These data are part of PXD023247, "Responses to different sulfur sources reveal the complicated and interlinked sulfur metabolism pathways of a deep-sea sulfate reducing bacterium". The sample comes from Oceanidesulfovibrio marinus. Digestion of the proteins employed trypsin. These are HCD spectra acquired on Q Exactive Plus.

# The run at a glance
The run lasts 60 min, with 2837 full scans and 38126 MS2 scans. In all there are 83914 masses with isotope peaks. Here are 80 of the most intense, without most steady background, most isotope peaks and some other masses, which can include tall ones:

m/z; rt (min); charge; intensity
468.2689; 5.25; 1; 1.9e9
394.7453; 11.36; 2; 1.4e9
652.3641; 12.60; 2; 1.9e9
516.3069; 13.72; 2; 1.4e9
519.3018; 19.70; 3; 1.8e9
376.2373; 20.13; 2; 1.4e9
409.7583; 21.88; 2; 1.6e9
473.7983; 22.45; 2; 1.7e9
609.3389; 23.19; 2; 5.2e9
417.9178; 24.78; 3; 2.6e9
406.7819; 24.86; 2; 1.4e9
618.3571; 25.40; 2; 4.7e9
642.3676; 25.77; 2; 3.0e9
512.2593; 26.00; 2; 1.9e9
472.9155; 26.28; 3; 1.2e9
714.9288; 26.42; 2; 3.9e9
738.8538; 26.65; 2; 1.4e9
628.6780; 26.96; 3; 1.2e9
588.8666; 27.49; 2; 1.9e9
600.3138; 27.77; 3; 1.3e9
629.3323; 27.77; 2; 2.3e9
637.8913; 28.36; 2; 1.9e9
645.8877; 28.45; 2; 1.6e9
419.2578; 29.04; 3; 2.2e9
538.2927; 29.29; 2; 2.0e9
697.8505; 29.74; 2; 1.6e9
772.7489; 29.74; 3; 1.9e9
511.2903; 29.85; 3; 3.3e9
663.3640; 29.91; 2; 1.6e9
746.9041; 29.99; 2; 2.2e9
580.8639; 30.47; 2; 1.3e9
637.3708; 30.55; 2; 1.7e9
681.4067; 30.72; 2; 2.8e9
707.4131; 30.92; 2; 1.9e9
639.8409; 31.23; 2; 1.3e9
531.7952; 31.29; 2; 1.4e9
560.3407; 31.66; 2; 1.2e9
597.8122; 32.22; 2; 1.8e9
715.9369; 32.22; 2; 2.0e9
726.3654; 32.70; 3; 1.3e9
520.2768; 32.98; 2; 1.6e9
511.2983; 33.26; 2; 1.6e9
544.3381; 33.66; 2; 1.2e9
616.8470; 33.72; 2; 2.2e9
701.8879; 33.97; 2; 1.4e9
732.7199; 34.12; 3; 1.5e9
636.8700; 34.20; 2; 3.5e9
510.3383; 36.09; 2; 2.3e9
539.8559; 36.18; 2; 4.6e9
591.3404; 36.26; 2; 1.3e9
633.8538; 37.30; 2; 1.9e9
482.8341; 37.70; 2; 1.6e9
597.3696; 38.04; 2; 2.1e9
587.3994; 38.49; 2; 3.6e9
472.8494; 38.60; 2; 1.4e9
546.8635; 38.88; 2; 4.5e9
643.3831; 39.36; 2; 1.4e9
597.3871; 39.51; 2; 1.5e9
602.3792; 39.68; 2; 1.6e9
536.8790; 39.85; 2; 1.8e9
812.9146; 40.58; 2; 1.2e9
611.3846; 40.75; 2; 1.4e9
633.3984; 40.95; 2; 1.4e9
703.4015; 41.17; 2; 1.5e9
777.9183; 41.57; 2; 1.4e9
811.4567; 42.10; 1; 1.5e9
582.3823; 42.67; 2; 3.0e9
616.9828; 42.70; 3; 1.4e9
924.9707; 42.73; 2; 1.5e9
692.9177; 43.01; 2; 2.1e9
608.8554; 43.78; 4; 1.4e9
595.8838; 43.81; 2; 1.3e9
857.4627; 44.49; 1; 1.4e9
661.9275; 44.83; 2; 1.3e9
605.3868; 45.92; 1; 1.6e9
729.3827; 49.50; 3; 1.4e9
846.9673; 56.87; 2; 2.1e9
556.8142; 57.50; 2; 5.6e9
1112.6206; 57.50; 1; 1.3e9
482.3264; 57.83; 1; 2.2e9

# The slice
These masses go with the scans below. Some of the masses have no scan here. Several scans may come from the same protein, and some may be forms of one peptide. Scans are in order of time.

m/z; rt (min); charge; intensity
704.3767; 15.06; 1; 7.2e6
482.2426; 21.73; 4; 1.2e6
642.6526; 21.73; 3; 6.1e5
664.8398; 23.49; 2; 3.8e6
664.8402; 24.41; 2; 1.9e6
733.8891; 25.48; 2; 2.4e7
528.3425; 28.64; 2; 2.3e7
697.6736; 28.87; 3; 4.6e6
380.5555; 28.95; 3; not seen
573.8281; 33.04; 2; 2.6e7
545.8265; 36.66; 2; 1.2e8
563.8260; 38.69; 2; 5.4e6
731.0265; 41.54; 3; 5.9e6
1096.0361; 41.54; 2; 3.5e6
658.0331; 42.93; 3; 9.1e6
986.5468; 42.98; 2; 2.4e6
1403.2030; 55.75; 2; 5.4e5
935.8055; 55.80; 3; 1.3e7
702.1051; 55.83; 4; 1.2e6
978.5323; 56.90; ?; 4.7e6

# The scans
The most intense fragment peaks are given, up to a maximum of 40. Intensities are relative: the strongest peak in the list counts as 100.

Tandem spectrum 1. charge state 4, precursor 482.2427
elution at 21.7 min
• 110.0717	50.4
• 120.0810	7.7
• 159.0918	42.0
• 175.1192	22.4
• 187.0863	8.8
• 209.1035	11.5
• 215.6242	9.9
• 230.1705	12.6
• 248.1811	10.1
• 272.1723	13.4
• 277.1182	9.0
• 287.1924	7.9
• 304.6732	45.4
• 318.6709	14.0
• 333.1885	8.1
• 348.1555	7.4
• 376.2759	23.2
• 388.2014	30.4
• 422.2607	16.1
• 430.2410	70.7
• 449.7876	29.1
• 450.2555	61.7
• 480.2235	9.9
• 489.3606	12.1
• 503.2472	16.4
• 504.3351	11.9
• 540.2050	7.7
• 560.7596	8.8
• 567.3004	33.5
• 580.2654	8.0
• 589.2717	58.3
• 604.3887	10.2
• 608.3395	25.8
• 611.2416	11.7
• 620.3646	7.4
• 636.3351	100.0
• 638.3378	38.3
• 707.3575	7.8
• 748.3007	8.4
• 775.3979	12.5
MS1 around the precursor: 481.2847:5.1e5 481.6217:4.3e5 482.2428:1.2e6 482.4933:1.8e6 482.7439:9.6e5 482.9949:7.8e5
Plausible peptides:
  [+229.1629]-GYWIGDTEHAHPGTR | almost certain
Matched peaks:
• 110.0717	50.4 [immonium H]
• 120.0810	7.7 [none]
• 159.0918	42.0 [immonium W]
• 175.1192	22.4 [y1]
• 187.0863	8.8 [none]
• 209.1035	11.5 [int HA]
• 215.6242	9.9 [y4++]
• 230.1705	12.6 [cleaved tag]
• 248.1811	10.1 [none]
• 272.1723	13.4 [none]
• 277.1182	9.0 [none]
• 287.1924	7.9 [b1]
• 304.6732	45.4 [none]
• 318.6709	14.0 [none]
• 333.1885	8.1 [y3]
• 348.1555	7.4 [none]
• 376.2759	23.2 [none]
• 388.2014	30.4 [y7++]
• 422.2607	16.1 [a2]
• 430.2410	70.7 [y4]
• 449.7876	29.1 [none]
• 450.2555	61.7 [b2]
• 480.2235	9.9 [none]
• 489.3606	12.1 [none]
• 503.2472	16.4 [y9++]
• 504.3351	11.9 [none]
• 540.2050	7.7 [none]
• 560.7596	8.8 [y10++]
• 567.3004	33.5 [y5]
• 580.2654	8.0 [y11-H2O++]
• 589.2717	58.3 [y11++]
• 604.3887	10.2 [none]
• 608.3395	25.8 [a3]
• 611.2416	11.7 [none]
• 620.3646	7.4 [none]
• 636.3351	100.0 [b3]
• 638.3378	38.3 [y6]
• 707.3575	7.8 [none]
• 748.3007	8.4 [none]
• 775.3979	12.5 [y7]

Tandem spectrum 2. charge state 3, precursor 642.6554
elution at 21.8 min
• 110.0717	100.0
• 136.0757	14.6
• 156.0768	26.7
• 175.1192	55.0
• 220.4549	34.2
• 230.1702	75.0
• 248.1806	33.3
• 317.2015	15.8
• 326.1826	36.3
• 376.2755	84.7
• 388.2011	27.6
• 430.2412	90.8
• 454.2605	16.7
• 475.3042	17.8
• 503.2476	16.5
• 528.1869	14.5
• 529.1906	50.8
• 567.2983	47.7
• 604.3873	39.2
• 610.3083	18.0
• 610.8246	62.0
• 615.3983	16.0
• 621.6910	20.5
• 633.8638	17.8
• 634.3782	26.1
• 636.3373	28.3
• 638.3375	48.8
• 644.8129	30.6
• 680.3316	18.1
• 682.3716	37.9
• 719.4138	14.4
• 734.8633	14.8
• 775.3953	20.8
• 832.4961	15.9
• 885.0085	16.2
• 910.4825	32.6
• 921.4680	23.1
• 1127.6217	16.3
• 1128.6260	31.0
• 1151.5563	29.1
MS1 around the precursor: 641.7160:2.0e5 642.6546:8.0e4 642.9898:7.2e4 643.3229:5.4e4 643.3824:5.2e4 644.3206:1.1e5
The same neutral mass as scan 1, in a different charge state and at about the same time. Shared peaks include scan 1's b3, y1, y4, y5, y6, y7, y7++ and y9++.
Plausible peptides:
  [+229.1629]-GYWIGDTEHAHPGTR | almost certain
Matched peaks:
• 110.0717	100.0 [immonium H]
• 136.0757	14.6 [immonium Y]
• 156.0768	26.7 [none]
• 175.1192	55.0 [y1]
• 220.4549	34.2 [none]
• 230.1702	75.0 [cleaved tag]
• 248.1806	33.3 [none]
• 317.2015	15.8 [none]
• 326.1826	36.3 [none]
• 376.2755	84.7 [none]
• 388.2011	27.6 [y7++]
• 430.2412	90.8 [y4]
• 454.2605	16.7 [none]
• 475.3042	17.8 [none]
• 503.2476	16.5 [y9++]
• 528.1869	14.5 [none]
• 529.1906	50.8 [none]
• 567.2983	47.7 [y5]
• 604.3873	39.2 [none]
• 610.3083	18.0 [none]
• 610.8246	62.0 [none]
• 615.3983	16.0 [none]
• 621.6910	20.5 [none]
• 633.8638	17.8 [none]
• 634.3782	26.1 [none]
• 636.3373	28.3 [b3]
• 638.3375	48.8 [y6]
• 644.8129	30.6 [b9++]
• 680.3316	18.1 [b10++]
• 682.3716	37.9 [none]
• 719.4138	14.4 [none]
• 734.8633	14.8 [none]
• 775.3953	20.8 [y7]
• 832.4961	15.9 [none]
• 885.0085	16.2 [none]
• 910.4825	32.6 [none]
• 921.4680	23.1 [b6]
• 1127.6217	16.3 [none]
• 1128.6260	31.0 [none]
• 1151.5563	29.1 [b8]

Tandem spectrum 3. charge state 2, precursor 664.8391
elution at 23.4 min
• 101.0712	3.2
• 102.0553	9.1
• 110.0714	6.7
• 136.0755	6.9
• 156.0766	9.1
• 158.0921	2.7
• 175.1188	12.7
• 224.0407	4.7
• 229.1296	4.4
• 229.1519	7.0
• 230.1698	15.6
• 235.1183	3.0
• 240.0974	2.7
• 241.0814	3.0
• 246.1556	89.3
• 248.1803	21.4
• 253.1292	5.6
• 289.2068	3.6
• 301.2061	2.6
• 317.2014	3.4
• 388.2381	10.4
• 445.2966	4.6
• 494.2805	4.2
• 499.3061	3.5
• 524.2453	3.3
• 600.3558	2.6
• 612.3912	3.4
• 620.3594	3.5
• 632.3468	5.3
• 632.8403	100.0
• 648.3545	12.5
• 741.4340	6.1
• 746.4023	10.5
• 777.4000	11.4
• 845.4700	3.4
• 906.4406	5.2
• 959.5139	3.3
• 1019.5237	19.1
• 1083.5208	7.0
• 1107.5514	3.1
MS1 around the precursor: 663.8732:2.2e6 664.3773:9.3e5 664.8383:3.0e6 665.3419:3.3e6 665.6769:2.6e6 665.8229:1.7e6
Plausible peptides:
  [+229.1629]-SM[+15.9949]VIEYDAR | almost certain
Matched peaks:
• 101.0712	3.2 [none]
• 102.0553	9.1 [immonium E]
• 110.0714	6.7 [none]
• 136.0755	6.9 [immonium Y]
• 156.0766	9.1 [none]
• 158.0921	2.7 [y1-NH3]
• 175.1188	12.7 [y1]
• 224.0407	4.7 [none]
• 229.1296	4.4 [y2-NH3]
• 229.1519	7.0 [none]
• 230.1698	15.6 [cleaved tag]
• 235.1183	3.0 [none]
• 240.0974	2.7 [none]
• 241.0814	3.0 [none]
• 246.1556	89.3 [y2]
• 248.1803	21.4 [none]
• 253.1292	5.6 [none]
• 289.2068	3.6 [a1]
• 301.2061	2.6 [none]
• 317.2014	3.4 [b1]
• 388.2381	10.4 [none]
• 445.2966	4.6 [none]
• 494.2805	4.2 [none]
• 499.3061	3.5 [b3-CH4SO]
• 524.2453	3.3 [y4]
• 600.3558	2.6 [none]
• 612.3912	3.4 [b4-CH4SO]
• 620.3594	3.5 [none]
• 632.3468	5.3 [none]
• 632.8403	100.0 [precursor-CH4SO++]
• 648.3545	12.5 [none]
• 741.4340	6.1 [b5-CH4SO]
• 746.4023	10.5 [none]
• 777.4000	11.4 [none]
• 845.4700	3.4 [none]
• 906.4406	5.2 [none]
• 959.5139	3.3 [none]
• 1019.5237	19.1 [b7-CH4SO]
• 1083.5208	7.0 [b7]
• 1107.5514	3.1 [none]

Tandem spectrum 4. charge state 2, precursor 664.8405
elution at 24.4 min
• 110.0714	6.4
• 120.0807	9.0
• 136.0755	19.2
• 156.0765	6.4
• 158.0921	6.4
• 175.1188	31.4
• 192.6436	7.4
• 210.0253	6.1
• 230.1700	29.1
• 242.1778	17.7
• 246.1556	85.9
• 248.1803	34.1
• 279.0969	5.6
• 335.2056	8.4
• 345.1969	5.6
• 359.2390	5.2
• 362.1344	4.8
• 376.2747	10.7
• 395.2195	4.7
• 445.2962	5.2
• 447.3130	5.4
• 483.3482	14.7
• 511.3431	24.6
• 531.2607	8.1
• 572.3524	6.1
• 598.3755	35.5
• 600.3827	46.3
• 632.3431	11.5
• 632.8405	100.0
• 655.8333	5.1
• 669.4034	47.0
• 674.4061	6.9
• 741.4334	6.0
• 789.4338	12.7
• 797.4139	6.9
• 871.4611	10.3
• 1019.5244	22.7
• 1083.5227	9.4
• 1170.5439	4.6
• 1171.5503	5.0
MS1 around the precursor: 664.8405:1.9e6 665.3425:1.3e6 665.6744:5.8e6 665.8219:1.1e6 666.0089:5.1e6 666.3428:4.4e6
The same precursor as scan 3. Shared peaks include that scan's b7, y1 and y2.
Plausible peptides:
  [+229.1629]-SM[+15.9949]VIEYDAR | highly likely
Matched peaks:
• 110.0714	6.4 [none]
• 120.0807	9.0 [none]
• 136.0755	19.2 [immonium Y]
• 156.0765	6.4 [none]
• 158.0921	6.4 [y1-NH3]
• 175.1188	31.4 [y1]
• 192.6436	7.4 [none]
• 210.0253	6.1 [none]
• 230.1700	29.1 [cleaved tag]
• 242.1778	17.7 [none]
• 246.1556	85.9 [y2]
• 248.1803	34.1 [none]
• 279.0969	5.6 [none]
• 335.2056	8.4 [none]
• 345.1969	5.6 [none]
• 359.2390	5.2 [none]
• 362.1344	4.8 [none]
• 376.2747	10.7 [none]
• 395.2195	4.7 [none]
• 445.2962	5.2 [none]
• 447.3130	5.4 [none]
• 483.3482	14.7 [none]
• 511.3431	24.6 [none]
• 531.2607	8.1 [none]
• 572.3524	6.1 [none]
• 598.3755	35.5 [none]
• 600.3827	46.3 [none]
• 632.3431	11.5 [none]
• 632.8405	100.0 [precursor-CH4SO++]
• 655.8333	5.1 [precursor-H2O++]
• 669.4034	47.0 [none]
• 674.4061	6.9 [none]
• 741.4334	6.0 [b5-CH4SO]
• 789.4338	12.7 [none]
• 797.4139	6.9 [none]
• 871.4611	10.3 [none]
• 1019.5244	22.7 [b7-CH4SO]
• 1083.5227	9.4 [b7]
• 1170.5439	4.6 [none]
• 1171.5503	5.0 [none]

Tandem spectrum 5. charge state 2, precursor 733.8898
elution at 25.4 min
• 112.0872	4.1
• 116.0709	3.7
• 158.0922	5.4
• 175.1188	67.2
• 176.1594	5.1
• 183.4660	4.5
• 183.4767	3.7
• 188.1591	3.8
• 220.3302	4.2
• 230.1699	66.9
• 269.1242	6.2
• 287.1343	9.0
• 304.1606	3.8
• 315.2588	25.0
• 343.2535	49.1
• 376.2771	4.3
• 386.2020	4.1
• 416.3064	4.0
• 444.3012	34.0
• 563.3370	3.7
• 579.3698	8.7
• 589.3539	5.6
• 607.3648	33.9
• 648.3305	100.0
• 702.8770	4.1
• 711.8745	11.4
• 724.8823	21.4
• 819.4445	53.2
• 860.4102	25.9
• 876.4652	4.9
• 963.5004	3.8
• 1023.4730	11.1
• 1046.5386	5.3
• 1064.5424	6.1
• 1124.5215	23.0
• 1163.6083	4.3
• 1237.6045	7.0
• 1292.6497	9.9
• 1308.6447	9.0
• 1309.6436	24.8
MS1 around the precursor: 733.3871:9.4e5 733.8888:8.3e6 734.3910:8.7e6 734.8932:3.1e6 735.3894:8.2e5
Plausible peptides:
  [+229.1629]-LTYPDGSTVER | almost certain
Matched peaks:
• 112.0872	4.1 [immonium R-NH3]
• 116.0709	3.7 [none]
• 158.0922	5.4 [y1-NH3]
• 175.1188	67.2 [y1]
• 176.1594	5.1 [none]
• 183.4660	4.5 [none]
• 183.4767	3.7 [none]
• 188.1591	3.8 [none]
• 220.3302	4.2 [none]
• 230.1699	66.9 [cleaved tag]
• 269.1242	6.2 [none]
• 287.1343	9.0 [y2-NH3]
• 304.1606	3.8 [y2]
• 315.2588	25.0 [a1]
• 343.2535	49.1 [b1]
• 376.2771	4.3 [none]
• 386.2020	4.1 [y3-NH3]
• 416.3064	4.0 [a2]
• 444.3012	34.0 [b2]
• 563.3370	3.7 [none]
• 579.3698	8.7 [a3]
• 589.3539	5.6 [b3-H2O]
• 607.3648	33.9 [b3]
• 648.3305	100.0 [y6]
• 702.8770	4.1 [none]
• 711.8745	11.4 [none]
• 724.8823	21.4 [precursor-H2O++]
• 819.4445	53.2 [b5]
• 860.4102	25.9 [y8]
• 876.4652	4.9 [b6]
• 963.5004	3.8 [b7]
• 1023.4730	11.1 [y9]
• 1046.5386	5.3 [b8-H2O]
• 1064.5424	6.1 [b8]
• 1124.5215	23.0 [y10]
• 1163.6083	4.3 [b9]
• 1237.6045	7.0 [none]
• 1292.6497	9.9 [b10]
• 1308.6447	9.0 [none]
• 1309.6436	24.8 [none]

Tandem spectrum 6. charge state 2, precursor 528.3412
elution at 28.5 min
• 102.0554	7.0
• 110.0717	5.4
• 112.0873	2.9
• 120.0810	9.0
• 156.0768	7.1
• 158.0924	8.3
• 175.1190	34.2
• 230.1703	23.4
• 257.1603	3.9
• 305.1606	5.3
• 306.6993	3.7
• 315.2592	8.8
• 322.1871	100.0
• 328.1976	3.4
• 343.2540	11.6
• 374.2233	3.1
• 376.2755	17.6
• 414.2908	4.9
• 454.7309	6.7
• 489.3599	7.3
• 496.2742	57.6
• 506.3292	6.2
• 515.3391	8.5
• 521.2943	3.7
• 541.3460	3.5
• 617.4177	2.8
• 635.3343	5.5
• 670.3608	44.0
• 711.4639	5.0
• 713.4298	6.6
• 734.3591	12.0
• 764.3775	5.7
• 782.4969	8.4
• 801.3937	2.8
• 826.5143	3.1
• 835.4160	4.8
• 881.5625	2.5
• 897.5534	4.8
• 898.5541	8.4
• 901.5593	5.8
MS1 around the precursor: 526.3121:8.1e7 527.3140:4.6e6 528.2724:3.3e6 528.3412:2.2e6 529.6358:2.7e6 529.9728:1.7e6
Plausible peptides:
  [+229.1629]-LATPVAVR | almost certain
Matched peaks:
• 102.0554	7.0 [none]
• 110.0717	5.4 [none]
• 112.0873	2.9 [immonium R-NH3]
• 120.0810	9.0 [none]
• 156.0768	7.1 [none]
• 158.0924	8.3 [y1-NH3]
• 175.1190	34.2 [y1]
• 230.1703	23.4 [cleaved tag]
• 257.1603	3.9 [y2-NH3]
• 305.1606	5.3 [none]
• 306.6993	3.7 [none]
• 315.2592	8.8 [a1]
• 322.1871	100.0 [none]
• 328.1976	3.4 [y3-NH3]
• 343.2540	11.6 [b1]
• 374.2233	3.1 [none]
• 376.2755	17.6 [none]
• 414.2908	4.9 [b2]
• 454.7309	6.7 [none]
• 489.3599	7.3 [none]
• 496.2742	57.6 [none]
• 506.3292	6.2 [none]
• 515.3391	8.5 [b3]
• 521.2943	3.7 [none]
• 541.3460	3.5 [y5]
• 617.4177	2.8 [none]
• 635.3343	5.5 [none]
• 670.3608	44.0 [none]
• 711.4639	5.0 [b5]
• 713.4298	6.6 [y7]
• 734.3591	12.0 [none]
• 764.3775	5.7 [none]
• 782.4969	8.4 [b6]
• 801.3937	2.8 [none]
• 826.5143	3.1 [none]
• 835.4160	4.8 [none]
• 881.5625	2.5 [b7]
• 897.5534	4.8 [none]
• 898.5541	8.4 [none]
• 901.5593	5.8 [none]

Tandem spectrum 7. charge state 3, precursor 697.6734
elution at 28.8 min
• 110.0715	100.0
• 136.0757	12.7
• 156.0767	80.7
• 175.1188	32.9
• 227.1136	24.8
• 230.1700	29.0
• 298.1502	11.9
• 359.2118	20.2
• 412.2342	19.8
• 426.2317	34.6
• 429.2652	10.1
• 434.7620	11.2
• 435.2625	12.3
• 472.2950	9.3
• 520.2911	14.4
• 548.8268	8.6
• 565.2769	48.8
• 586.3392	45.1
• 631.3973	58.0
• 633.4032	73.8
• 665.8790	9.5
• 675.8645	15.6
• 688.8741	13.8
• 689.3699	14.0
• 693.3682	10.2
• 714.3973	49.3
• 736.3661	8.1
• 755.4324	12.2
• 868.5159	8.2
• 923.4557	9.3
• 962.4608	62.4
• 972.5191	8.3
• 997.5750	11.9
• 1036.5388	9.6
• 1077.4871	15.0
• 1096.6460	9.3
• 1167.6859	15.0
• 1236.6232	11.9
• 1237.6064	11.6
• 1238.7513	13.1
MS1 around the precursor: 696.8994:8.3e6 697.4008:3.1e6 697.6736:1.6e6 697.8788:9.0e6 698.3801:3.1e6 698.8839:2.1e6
Plausible peptides:
  [+229.1629]-QLDQHYDPETDLMTR | almost certain
Matched peaks:
• 110.0715	100.0 [immonium H]
• 136.0757	12.7 [immonium Y]
• 156.0767	80.7 [none]
• 175.1188	32.9 [y1]
• 227.1136	24.8 [none]
• 230.1700	29.0 [cleaved tag]
• 298.1502	11.9 [none]
• 359.2118	20.2 [none]
• 412.2342	19.8 [none]
• 426.2317	34.6 [b5++]
• 429.2652	10.1 [none]
• 434.7620	11.2 [none]
• 435.2625	12.3 [none]
• 472.2950	9.3 [none]
• 520.2911	14.4 [y4]
• 548.8268	8.6 [none]
• 565.2769	48.8 [b7++]
• 586.3392	45.1 [b3]
• 631.3973	58.0 [none]
• 633.4032	73.8 [none]
• 665.8790	9.5 [none]
• 675.8645	15.6 [none]
• 688.8741	13.8 [none]
• 689.3699	14.0 [none]
• 693.3682	10.2 [none]
• 714.3973	49.3 [b4]
• 736.3661	8.1 [y6]
• 755.4324	12.2 [none]
• 868.5159	8.2 [none]
• 923.4557	9.3 [none]
• 962.4608	62.4 [y8]
• 972.5191	8.3 [none]
• 997.5750	11.9 [none]
• 1036.5388	9.6 [none]
• 1077.4871	15.0 [y9]
• 1096.6460	9.3 [none]
• 1167.6859	15.0 [none]
• 1236.6232	11.9 [none]
• 1237.6064	11.6 [none]
• 1238.7513	13.1 [none]
Further peaks fit a co-eluting peptide: [+229.1629]-EITENGVTFR, charge 2, m/z 697.88; its peaks: b2 472.2950, y6 693.3682, y8 923.4557, b7 972.5191, y9 1036.5388

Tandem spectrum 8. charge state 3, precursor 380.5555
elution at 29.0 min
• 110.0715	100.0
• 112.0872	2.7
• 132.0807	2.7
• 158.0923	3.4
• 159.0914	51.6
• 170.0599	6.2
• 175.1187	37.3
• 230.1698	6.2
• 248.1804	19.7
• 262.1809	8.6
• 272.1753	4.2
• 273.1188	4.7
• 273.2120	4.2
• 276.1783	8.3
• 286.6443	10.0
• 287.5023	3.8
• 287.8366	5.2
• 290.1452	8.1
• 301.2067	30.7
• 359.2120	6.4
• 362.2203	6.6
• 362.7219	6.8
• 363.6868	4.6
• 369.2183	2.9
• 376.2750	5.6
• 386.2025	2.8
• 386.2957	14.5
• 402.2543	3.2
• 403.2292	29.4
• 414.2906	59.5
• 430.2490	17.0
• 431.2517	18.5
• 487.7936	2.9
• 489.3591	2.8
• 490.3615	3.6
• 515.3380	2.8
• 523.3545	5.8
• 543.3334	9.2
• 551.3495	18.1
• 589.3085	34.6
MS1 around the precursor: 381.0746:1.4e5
Plausible peptides:
  [+229.1629]-AIHWLDR | almost certain
Matched peaks:
• 110.0715	100.0 [immonium H]
• 112.0872	2.7 [immonium R-NH3]
• 132.0807	2.7 [none]
• 158.0923	3.4 [y1-NH3]
• 159.0914	51.6 [immonium W]
• 170.0599	6.2 [none]
• 175.1187	37.3 [y1]
• 230.1698	6.2 [cleaved tag]
• 248.1804	19.7 [none]
• 262.1809	8.6 [none]
• 272.1753	4.2 [none]
• 273.1188	4.7 [y2-NH3]
• 273.2120	4.2 [a1]
• 276.1783	8.3 [b3++]
• 286.6443	10.0 [y4-NH3++]
• 287.5023	3.8 [none]
• 287.8366	5.2 [none]
• 290.1452	8.1 [y2]
• 301.2067	30.7 [b1]
• 359.2120	6.4 [none]
• 362.2203	6.6 [none]
• 362.7219	6.8 [none]
• 363.6868	4.6 [y5++]
• 369.2183	2.9 [b4++]
• 376.2750	5.6 [none]
• 386.2025	2.8 [y3-NH3]
• 386.2957	14.5 [a2]
• 402.2543	3.2 [none]
• 403.2292	29.4 [y3]
• 414.2906	59.5 [b2]
• 430.2490	17.0 [none]
• 431.2517	18.5 [none]
• 487.7936	2.9 [none]
• 489.3591	2.8 [none]
• 490.3615	3.6 [none]
• 515.3380	2.8 [none]
• 523.3545	5.8 [a3]
• 543.3334	9.2 [none]
• 551.3495	18.1 [b3]
• 589.3085	34.6 [y4]

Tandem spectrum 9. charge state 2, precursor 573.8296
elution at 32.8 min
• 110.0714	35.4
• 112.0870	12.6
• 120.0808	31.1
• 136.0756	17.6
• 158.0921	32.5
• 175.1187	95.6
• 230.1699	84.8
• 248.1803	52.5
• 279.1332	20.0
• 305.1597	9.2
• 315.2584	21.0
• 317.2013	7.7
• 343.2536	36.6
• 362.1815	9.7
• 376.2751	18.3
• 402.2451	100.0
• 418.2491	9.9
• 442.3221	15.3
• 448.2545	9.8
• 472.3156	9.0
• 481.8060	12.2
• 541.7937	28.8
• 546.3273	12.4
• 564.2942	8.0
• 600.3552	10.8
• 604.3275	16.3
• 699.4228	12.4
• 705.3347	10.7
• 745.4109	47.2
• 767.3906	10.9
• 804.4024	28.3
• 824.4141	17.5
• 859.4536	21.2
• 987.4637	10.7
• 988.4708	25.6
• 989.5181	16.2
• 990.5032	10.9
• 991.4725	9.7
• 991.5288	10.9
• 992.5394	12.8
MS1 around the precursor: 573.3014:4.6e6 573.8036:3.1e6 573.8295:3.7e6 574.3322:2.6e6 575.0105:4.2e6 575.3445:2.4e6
Plausible peptides:
  [+229.1629]-IVGMDGGLR | almost certain
Matched peaks:
• 110.0714	35.4 [none]
• 112.0870	12.6 [immonium R-NH3]
• 120.0808	31.1 [none]
• 136.0756	17.6 [none]
• 158.0921	32.5 [y1-NH3]
• 175.1187	95.6 [y1]
• 230.1699	84.8 [cleaved tag]
• 248.1803	52.5 [none]
• 279.1332	20.0 [none]
• 305.1597	9.2 [none]
• 315.2584	21.0 [a1]
• 317.2013	7.7 [none]
• 343.2536	36.6 [b1]
• 362.1815	9.7 [none]
• 376.2751	18.3 [none]
• 402.2451	100.0 [y4]
• 418.2491	9.9 [none]
• 442.3221	15.3 [b2]
• 448.2545	9.8 [none]
• 472.3156	9.0 [none]
• 481.8060	12.2 [none]
• 541.7937	28.8 [none]
• 546.3273	12.4 [none]
• 564.2942	8.0 [none]
• 600.3552	10.8 [none]
• 604.3275	16.3 [none]
• 699.4228	12.4 [none]
• 705.3347	10.7 [y7]
• 745.4109	47.2 [b5]
• 767.3906	10.9 [none]
• 804.4024	28.3 [y8]
• 824.4141	17.5 [none]
• 859.4536	21.2 [b7]
• 987.4637	10.7 [none]
• 988.4708	25.6 [none]
• 989.5181	16.2 [none]
• 990.5032	10.9 [none]
• 991.4725	9.7 [none]
• 991.5288	10.9 [none]
• 992.5394	12.8 [none]

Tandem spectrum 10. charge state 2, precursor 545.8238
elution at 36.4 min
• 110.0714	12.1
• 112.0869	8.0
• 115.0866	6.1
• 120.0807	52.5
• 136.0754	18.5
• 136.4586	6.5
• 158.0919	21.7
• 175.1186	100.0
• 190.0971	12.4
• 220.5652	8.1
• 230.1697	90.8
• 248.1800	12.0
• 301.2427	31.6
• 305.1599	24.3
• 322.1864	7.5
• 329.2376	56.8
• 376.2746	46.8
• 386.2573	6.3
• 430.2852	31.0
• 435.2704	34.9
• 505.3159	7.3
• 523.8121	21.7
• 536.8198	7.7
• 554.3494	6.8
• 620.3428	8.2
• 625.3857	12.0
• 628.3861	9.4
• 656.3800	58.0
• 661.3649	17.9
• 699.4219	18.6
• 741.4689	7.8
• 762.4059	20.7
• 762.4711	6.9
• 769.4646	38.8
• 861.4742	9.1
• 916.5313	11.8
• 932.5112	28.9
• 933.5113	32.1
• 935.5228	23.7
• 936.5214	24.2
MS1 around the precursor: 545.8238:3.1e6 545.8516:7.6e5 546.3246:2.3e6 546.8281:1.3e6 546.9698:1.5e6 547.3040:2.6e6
Plausible peptides:
  [+229.1629]-VTPELFR | highly likely
Matched peaks:
• 110.0714	12.1 [none]
• 112.0869	8.0 [immonium R-NH3]
• 115.0866	6.1 [none]
• 120.0807	52.5 [immonium F]
• 136.0754	18.5 [none]
• 136.4586	6.5 [none]
• 158.0919	21.7 [y1-NH3]
• 175.1186	100.0 [y1]
• 190.0971	12.4 [none]
• 220.5652	8.1 [none]
• 230.1697	90.8 [cleaved tag]
• 248.1800	12.0 [none]
• 301.2427	31.6 [a1]
• 305.1599	24.3 [y2-NH3]
• 322.1864	7.5 [y2]
• 329.2376	56.8 [b1]
• 376.2746	46.8 [none]
• 386.2573	6.3 [none]
• 430.2852	31.0 [b2]
• 435.2704	34.9 [y3]
• 505.3159	7.3 [none]
• 523.8121	21.7 [none]
• 536.8198	7.7 [precursor-H2O++]
• 554.3494	6.8 [none]
• 620.3428	8.2 [none]
• 625.3857	12.0 [none]
• 628.3861	9.4 [a4]
• 656.3800	58.0 [b4]
• 661.3649	17.9 [y5]
• 699.4219	18.6 [none]
• 741.4689	7.8 [a5]
• 762.4059	20.7 [y6]
• 762.4711	6.9 [none]
• 769.4646	38.8 [b5]
• 861.4742	9.1 [none]
• 916.5313	11.8 [b6]
• 932.5112	28.9 [none]
• 933.5113	32.1 [none]
• 935.5228	23.7 [none]
• 936.5214	24.2 [none]

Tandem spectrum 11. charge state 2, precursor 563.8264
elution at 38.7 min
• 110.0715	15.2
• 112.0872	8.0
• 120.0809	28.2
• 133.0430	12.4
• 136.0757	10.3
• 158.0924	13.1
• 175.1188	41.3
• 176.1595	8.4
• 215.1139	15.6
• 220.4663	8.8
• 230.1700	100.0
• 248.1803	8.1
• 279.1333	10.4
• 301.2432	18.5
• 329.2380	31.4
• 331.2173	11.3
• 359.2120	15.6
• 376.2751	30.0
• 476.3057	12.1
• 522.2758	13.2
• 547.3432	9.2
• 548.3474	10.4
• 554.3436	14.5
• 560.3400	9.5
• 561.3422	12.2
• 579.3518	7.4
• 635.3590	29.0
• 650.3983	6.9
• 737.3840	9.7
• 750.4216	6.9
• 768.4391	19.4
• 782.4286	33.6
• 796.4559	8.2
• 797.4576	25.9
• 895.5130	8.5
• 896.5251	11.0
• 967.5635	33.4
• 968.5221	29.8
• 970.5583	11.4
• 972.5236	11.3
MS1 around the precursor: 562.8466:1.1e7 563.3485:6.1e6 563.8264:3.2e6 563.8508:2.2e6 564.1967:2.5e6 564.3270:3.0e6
Plausible peptides:
  [+229.1629]-EYLFIGR | almost certain
Matched peaks:
• 110.0715	15.2 [none]
• 112.0872	8.0 [immonium R-NH3]
• 120.0809	28.2 [immonium F]
• 133.0430	12.4 [none]
• 136.0757	10.3 [immonium Y]
• 158.0924	13.1 [y1-NH3]
• 175.1188	41.3 [y1]
• 176.1595	8.4 [none]
• 215.1139	15.6 [y2-NH3]
• 220.4663	8.8 [none]
• 230.1700	100.0 [cleaved tag]
• 248.1803	8.1 [none]
• 279.1333	10.4 [none]
• 301.2432	18.5 [none]
• 329.2380	31.4 [none]
• 331.2173	11.3 [a1]
• 359.2120	15.6 [b1]
• 376.2751	30.0 [none]
• 476.3057	12.1 [none]
• 522.2758	13.2 [b2]
• 547.3432	9.2 [none]
• 548.3474	10.4 [none]
• 554.3436	14.5 [none]
• 560.3400	9.5 [none]
• 561.3422	12.2 [none]
• 579.3518	7.4 [none]
• 635.3590	29.0 [b3]
• 650.3983	6.9 [none]
• 737.3840	9.7 [none]
• 750.4216	6.9 [none]
• 768.4391	19.4 [y6]
• 782.4286	33.6 [b4]
• 796.4559	8.2 [none]
• 797.4576	25.9 [none]
• 895.5130	8.5 [b5]
• 896.5251	11.0 [none]
• 967.5635	33.4 [none]
• 968.5221	29.8 [none]
• 970.5583	11.4 [none]
• 972.5236	11.3 [none]

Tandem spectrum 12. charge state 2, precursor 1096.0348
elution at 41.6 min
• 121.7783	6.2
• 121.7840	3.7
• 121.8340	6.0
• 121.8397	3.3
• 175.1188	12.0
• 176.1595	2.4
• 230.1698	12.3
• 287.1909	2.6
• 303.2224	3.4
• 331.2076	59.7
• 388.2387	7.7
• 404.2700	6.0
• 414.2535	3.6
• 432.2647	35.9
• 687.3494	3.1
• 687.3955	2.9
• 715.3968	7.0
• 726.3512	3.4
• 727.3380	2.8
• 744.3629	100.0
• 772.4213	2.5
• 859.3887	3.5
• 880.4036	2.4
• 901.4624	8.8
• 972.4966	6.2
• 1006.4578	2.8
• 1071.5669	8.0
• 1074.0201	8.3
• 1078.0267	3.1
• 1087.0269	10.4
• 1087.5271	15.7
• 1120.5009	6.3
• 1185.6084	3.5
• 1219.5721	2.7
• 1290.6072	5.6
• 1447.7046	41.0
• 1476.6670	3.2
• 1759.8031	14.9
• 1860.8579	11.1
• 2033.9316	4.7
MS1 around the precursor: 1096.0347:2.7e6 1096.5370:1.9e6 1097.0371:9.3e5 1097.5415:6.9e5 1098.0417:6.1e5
Plausible peptides:
  [+229.1629]-TTPWGEAVNFDGPGSDGVR | almost certain
Matched peaks:
• 121.7783	6.2 [none]
• 121.7840	3.7 [none]
• 121.8340	6.0 [none]
• 121.8397	3.3 [none]
• 175.1188	12.0 [y1]
• 176.1595	2.4 [none]
• 230.1698	12.3 [cleaved tag]
• 287.1909	2.6 [none]
• 303.2224	3.4 [a1]
• 331.2076	59.7 [y3]
• 388.2387	7.7 [none]
• 404.2700	6.0 [a2]
• 414.2535	3.6 [b2-H2O]
• 432.2647	35.9 [b2]
• 687.3494	3.1 [none]
• 687.3955	2.9 [none]
• 715.3968	7.0 [b4]
• 726.3512	3.4 [y8-H2O]
• 727.3380	2.8 [y8-NH3]
• 744.3629	100.0 [y8]
• 772.4213	2.5 [b5]
• 859.3887	3.5 [y9]
• 880.4036	2.4 [y17++]
• 901.4624	8.8 [b6]
• 972.4966	6.2 [b7]
• 1006.4578	2.8 [y10]
• 1071.5669	8.0 [b8]
• 1074.0201	8.3 [none]
• 1078.0267	3.1 [none]
• 1087.0269	10.4 [precursor-H2O++]
• 1087.5271	15.7 [precursor-NH3++]
• 1120.5009	6.3 [y11]
• 1185.6084	3.5 [b9]
• 1219.5721	2.7 [y12]
• 1290.6072	5.6 [y13]
• 1447.7046	41.0 [b11]
• 1476.6670	3.2 [y15]
• 1759.8031	14.9 [y17]
• 1860.8579	11.1 [b16]
• 2033.9316	4.7 [none]

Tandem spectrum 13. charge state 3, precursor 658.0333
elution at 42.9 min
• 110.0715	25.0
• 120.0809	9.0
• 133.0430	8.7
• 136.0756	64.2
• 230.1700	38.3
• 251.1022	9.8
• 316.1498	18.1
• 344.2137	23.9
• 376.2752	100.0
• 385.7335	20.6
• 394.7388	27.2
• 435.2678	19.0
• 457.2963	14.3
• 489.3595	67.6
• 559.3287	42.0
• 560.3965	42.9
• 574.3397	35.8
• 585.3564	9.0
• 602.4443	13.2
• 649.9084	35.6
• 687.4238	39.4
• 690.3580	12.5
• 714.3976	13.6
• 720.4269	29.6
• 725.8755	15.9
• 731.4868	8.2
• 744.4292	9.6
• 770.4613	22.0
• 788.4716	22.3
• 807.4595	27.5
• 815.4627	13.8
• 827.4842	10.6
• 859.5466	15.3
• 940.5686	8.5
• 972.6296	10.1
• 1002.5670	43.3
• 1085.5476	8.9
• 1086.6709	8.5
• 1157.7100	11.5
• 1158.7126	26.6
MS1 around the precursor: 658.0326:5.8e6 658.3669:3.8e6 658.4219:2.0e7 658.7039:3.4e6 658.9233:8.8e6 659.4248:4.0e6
Plausible peptides:
  [+229.1629]-SASVLTVDYSC[+57.0215]ALK[+229.1629] | almost certain
Matched peaks:
• 110.0715	25.0 [none]
• 120.0809	9.0 [none]
• 133.0430	8.7 [immonium C(cam)]
• 136.0756	64.2 [immonium Y]
• 230.1700	38.3 [cleaved tag]
• 251.1022	9.8 [int YS]
• 316.1498	18.1 [int TVD]
• 344.2137	23.9 [none]
• 376.2752	100.0 [y1]
• 385.7335	20.6 [none]
• 394.7388	27.2 [none]
• 435.2678	19.0 [none]
• 457.2963	14.3 [none]
• 489.3595	67.6 [y2]
• 559.3287	42.0 [none]
• 560.3965	42.9 [y3]
• 574.3397	35.8 [b4]
• 585.3564	9.0 [none]
• 602.4443	13.2 [none]
• 649.9084	35.6 [none]
• 687.4238	39.4 [b5]
• 690.3580	12.5 [none]
• 714.3976	13.6 [none]
• 720.4269	29.6 [y4]
• 725.8755	15.9 [none]
• 731.4868	8.2 [none]
• 744.4292	9.6 [none]
• 770.4613	22.0 [b6-H2O]
• 788.4716	22.3 [b6]
• 807.4595	27.5 [y5]
• 815.4627	13.8 [none]
• 827.4842	10.6 [none]
• 859.5466	15.3 [none]
• 940.5686	8.5 [none]
• 972.6296	10.1 [none]
• 1002.5670	43.3 [b8]
• 1085.5476	8.9 [y7]
• 1086.6709	8.5 [none]
• 1157.7100	11.5 [none]
• 1158.7126	26.6 [none]
Further peaks fit a co-eluting peptide: [+229.1629]-NLQELLK[+229.1629], charge 2, m/z 658.42; its peaks: b2 457.2963, b3 585.3564, y3 602.4443, b4 714.3976, y4 731.4868, b5 827.4842, y5 859.5466, b6 940.5686, y6 972.6296

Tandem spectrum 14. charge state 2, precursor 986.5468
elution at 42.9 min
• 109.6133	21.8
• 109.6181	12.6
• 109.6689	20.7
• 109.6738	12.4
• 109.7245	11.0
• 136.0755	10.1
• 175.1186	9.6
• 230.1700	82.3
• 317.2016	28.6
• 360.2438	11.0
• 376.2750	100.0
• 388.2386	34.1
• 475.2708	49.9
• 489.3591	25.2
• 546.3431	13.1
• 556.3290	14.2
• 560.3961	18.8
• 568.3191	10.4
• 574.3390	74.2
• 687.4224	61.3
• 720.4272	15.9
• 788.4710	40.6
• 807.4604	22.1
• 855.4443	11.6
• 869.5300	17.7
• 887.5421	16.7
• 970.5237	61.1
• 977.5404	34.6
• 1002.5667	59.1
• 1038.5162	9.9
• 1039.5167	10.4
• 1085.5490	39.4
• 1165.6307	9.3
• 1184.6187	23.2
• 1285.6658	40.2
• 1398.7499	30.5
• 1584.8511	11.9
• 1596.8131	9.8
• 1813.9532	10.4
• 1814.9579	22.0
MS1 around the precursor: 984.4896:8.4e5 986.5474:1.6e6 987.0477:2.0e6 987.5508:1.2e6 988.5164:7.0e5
The same neutral mass as scan 13, at another charge and at about the same time. Shared peaks include scan 13's b6, b8, y1, y2, y3, y4, y5 and y7.
Plausible peptides:
  [+229.1629]-SASVLTVDYSC[+57.0215]ALK[+229.1629] | almost certain
Matched peaks:
• 109.6133	21.8 [none]
• 109.6181	12.6 [none]
• 109.6689	20.7 [none]
• 109.6738	12.4 [none]
• 109.7245	11.0 [none]
• 136.0755	10.1 [immonium Y]
• 175.1186	9.6 [none]
• 230.1700	82.3 [cleaved tag]
• 317.2016	28.6 [b1]
• 360.2438	11.0 [a2]
• 376.2750	100.0 [y1]
• 388.2386	34.1 [b2]
• 475.2708	49.9 [b3]
• 489.3591	25.2 [y2]
• 546.3431	13.1 [a4]
• 556.3290	14.2 [b4-H2O]
• 560.3961	18.8 [y3]
• 568.3191	10.4 [none]
• 574.3390	74.2 [b4]
• 687.4224	61.3 [b5]
• 720.4272	15.9 [y4]
• 788.4710	40.6 [b6]
• 807.4604	22.1 [y5]
• 855.4443	11.6 [none]
• 869.5300	17.7 [b7-H2O]
• 887.5421	16.7 [b7]
• 970.5237	61.1 [y6]
• 977.5404	34.6 [precursor-H2O++]
• 1002.5667	59.1 [b8]
• 1038.5162	9.9 [none]
• 1039.5167	10.4 [none]
• 1085.5490	39.4 [y7]
• 1165.6307	9.3 [b9]
• 1184.6187	23.2 [y8]
• 1285.6658	40.2 [y9]
• 1398.7499	30.5 [y10]
• 1584.8511	11.9 [y12]
• 1596.8131	9.8 [b13]
• 1813.9532	10.4 [none]
• 1814.9579	22.0 [none]

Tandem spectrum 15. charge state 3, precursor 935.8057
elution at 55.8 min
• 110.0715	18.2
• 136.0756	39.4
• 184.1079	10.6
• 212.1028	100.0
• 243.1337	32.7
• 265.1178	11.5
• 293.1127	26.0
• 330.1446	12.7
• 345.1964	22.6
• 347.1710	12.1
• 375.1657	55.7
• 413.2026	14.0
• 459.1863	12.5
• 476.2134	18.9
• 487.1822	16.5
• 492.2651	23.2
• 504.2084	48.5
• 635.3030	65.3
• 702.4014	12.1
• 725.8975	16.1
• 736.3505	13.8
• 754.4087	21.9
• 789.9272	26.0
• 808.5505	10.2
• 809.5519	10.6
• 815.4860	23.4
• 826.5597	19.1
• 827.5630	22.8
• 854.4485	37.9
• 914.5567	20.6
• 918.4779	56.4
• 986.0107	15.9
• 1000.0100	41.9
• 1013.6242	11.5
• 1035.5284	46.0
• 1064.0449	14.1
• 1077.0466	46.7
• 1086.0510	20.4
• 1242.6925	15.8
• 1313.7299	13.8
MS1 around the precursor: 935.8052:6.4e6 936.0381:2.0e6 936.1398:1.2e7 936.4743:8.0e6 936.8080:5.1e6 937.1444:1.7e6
Plausible peptides:
  [+229.1629]-DFPLLVVNDAHGAEQYATPNYEL | almost certain
Matched peaks:
• 110.0715	18.2 [immonium H]
• 136.0756	39.4 [immonium Y]
• 184.1079	10.6 [int PN-CO]
• 212.1028	100.0 [int PN]
• 243.1337	32.7 [y2-H2O]
• 265.1178	11.5 [int YE-CO]
• 293.1127	26.0 [int YE]
• 330.1446	12.7 [none]
• 345.1964	22.6 [b1]
• 347.1710	12.1 [none]
• 375.1657	55.7 [int PNY]
• 413.2026	14.0 [none]
• 459.1863	12.5 [none]
• 476.2134	18.9 [int TPNY]
• 487.1822	16.5 [none]
• 492.2651	23.2 [b2]
• 504.2084	48.5 [int PNYE]
• 635.3030	65.3 [y5]
• 702.4014	12.1 [b4]
• 725.8975	16.1 [b11++]
• 736.3505	13.8 [y6]
• 754.4087	21.9 [b12++]
• 789.9272	26.0 [b13++]
• 808.5505	10.2 [none]
• 809.5519	10.6 [none]
• 815.4860	23.4 [b5]
• 826.5597	19.1 [none]
• 827.5630	22.8 [none]
• 854.4485	37.9 [b14++]
• 914.5567	20.6 [b6]
• 918.4779	56.4 [b15++]
• 986.0107	15.9 [none]
• 1000.0100	41.9 [b16++]
• 1013.6242	11.5 [b7]
• 1035.5284	46.0 [b17++]
• 1064.0449	14.1 [none]
• 1077.0466	46.7 [b18-H2O++]
• 1086.0510	20.4 [b18++]
• 1242.6925	15.8 [b9]
• 1313.7299	13.8 [b10]

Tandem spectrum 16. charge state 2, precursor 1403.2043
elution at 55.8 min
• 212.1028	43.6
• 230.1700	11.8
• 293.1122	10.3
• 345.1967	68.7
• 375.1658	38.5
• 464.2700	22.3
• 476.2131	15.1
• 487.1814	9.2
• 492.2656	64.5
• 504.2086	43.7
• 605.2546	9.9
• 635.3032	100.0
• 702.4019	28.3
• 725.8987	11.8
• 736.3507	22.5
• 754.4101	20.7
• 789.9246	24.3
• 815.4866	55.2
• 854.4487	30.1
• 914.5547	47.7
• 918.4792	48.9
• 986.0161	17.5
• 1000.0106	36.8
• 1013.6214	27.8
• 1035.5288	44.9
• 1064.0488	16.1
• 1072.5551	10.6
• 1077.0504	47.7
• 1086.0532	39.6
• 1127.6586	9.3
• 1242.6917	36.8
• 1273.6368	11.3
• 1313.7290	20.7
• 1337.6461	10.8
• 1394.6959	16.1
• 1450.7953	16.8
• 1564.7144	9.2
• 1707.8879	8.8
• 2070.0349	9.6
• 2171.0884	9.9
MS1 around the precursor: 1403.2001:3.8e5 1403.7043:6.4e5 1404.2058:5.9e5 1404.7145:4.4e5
The same neutral mass as scan 15, in a different charge state and at about the same time. Recurring here: that scan's b13++, b14++, b15++, b16++, b17++, b18++, y5 and y6.
Plausible peptides:
  [+229.1629]-DFPLLVVNDAHGAEQYATPNYEL | almost certain
Matched peaks:
• 212.1028	43.6 [int PN]
• 230.1700	11.8 [cleaved tag]
• 293.1122	10.3 [int YE]
• 345.1967	68.7 [b1]
• 375.1658	38.5 [int PNY]
• 464.2700	22.3 [a2]
• 476.2131	15.1 [int TPNY]
• 487.1814	9.2 [none]
• 492.2656	64.5 [b2]
• 504.2086	43.7 [int PNYE]
• 605.2546	9.9 [none]
• 635.3032	100.0 [y5]
• 702.4019	28.3 [b4]
• 725.8987	11.8 [b11++]
• 736.3507	22.5 [y6]
• 754.4101	20.7 [b12++]
• 789.9246	24.3 [b13++]
• 815.4866	55.2 [b5]
• 854.4487	30.1 [b14++]
• 914.5547	47.7 [b6]
• 918.4792	48.9 [b15++]
• 986.0161	17.5 [none]
• 1000.0106	36.8 [b16++]
• 1013.6214	27.8 [b7]
• 1035.5288	44.9 [b17++]
• 1064.0488	16.1 [none]
• 1072.5551	10.6 [none]
• 1077.0504	47.7 [b18-H2O++]
• 1086.0532	39.6 [b18++]
• 1127.6586	9.3 [b8]
• 1242.6917	36.8 [b9]
• 1273.6368	11.3 [none]
• 1313.7290	20.7 [b10]
• 1337.6461	10.8 [b22++]
• 1394.6959	16.1 [precursor-NH3++]
• 1450.7953	16.8 [b11]
• 1564.7144	9.2 [none]
• 1707.8879	8.8 [b14]
• 2070.0349	9.6 [b17]
• 2171.0884	9.9 [b18]

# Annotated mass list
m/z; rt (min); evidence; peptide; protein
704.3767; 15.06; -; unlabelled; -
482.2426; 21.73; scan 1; [+229.1629]-GYWIGDTEHAHPGTR; treZ
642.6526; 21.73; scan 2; [+229.1629]-GYWIGDTEHAHPGTR; treZ
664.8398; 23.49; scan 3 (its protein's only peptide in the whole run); [+229.1629]-SM[+15.9949]VIEYDAR; Heavy-metal-associated domain-containing protein (A0ABX6NEI0) (rests on one peptide)
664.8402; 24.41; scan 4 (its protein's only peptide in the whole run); [+229.1629]-SM[+15.9949]VIEYDAR; Heavy-metal-associated domain-containing protein (A0ABX6NEI0) (rests on one peptide)
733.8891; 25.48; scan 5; [+229.1629]-LTYPDGSTVER; treZ
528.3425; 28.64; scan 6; [+229.1629]-LATPVAVR; P-type Zn(2+) transporter (A0ABX6NNJ6)
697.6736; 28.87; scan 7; [+229.1629]-QLDQHYDPETDLMTR; Uncharacterized protein (A0ABX6NJZ6)
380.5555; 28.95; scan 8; [+229.1629]-AIHWLDR; treZ
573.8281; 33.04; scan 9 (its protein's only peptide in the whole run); [+229.1629]-IVGMDGGLR; SH3 domain-containing protein (A0A6P1ZQ38) (rests on one peptide)
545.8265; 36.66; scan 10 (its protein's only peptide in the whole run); [+229.1629]-VTPELFR; nth (rests on one peptide)
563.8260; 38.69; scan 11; [+229.1629]-EYLFIGR; Uncharacterized protein (A0ABX6NJZ6)
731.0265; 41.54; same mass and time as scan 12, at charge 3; [+229.1629]-TTPWGEAVNFDGPGSDGVR; treZ
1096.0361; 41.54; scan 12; [+229.1629]-TTPWGEAVNFDGPGSDGVR; treZ
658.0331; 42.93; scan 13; [+229.1629]-SASVLTVDYSC[+57.0215]ALK[+229.1629]; P-type Zn(2+) transporter (A0ABX6NNJ6)
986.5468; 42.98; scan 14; [+229.1629]-SASVLTVDYSC[+57.0215]ALK[+229.1629]; P-type Zn(2+) transporter (A0ABX6NNJ6)
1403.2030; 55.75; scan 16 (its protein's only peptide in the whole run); [+229.1629]-DFPLLVVNDAHGAEQYATPNYEL; Fe-S-containing hydro-lyase (A0A6P1ZAK1) (rests on one peptide)
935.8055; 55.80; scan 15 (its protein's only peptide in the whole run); [+229.1629]-DFPLLVVNDAHGAEQYATPNYEL; Fe-S-containing hydro-lyase (A0A6P1ZAK1) (rests on one peptide)
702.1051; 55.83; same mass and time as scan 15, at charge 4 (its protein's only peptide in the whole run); [+229.1629]-DFPLLVVNDAHGAEQYATPNYEL; Fe-S-containing hydro-lyase (A0A6P1ZAK1) (rests on one peptide)
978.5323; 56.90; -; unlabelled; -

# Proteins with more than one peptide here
- Scans 1, 2, 5, 8 and 12: 4 peptides of Malto-oligosyltrehalose trehalohydrolase (treZ, A0A6P1ZES5). These scans cover residues 48-62, 67-77, 226-244 and 251-257 of its 604 residues.
- Scans 6, 13 and 14: 2 peptides of P-type Zn(2+) transporter (E8L03_08715, A0ABX6NNJ6). These scans cover residues 329-350 of its 715 residues.
- Scans 7 and 11: 2 peptides of Uncharacterized protein (E8L03_19600, A0ABX6NJZ6). These scans cover residues 207-213 and 324-338 of its 365 residues.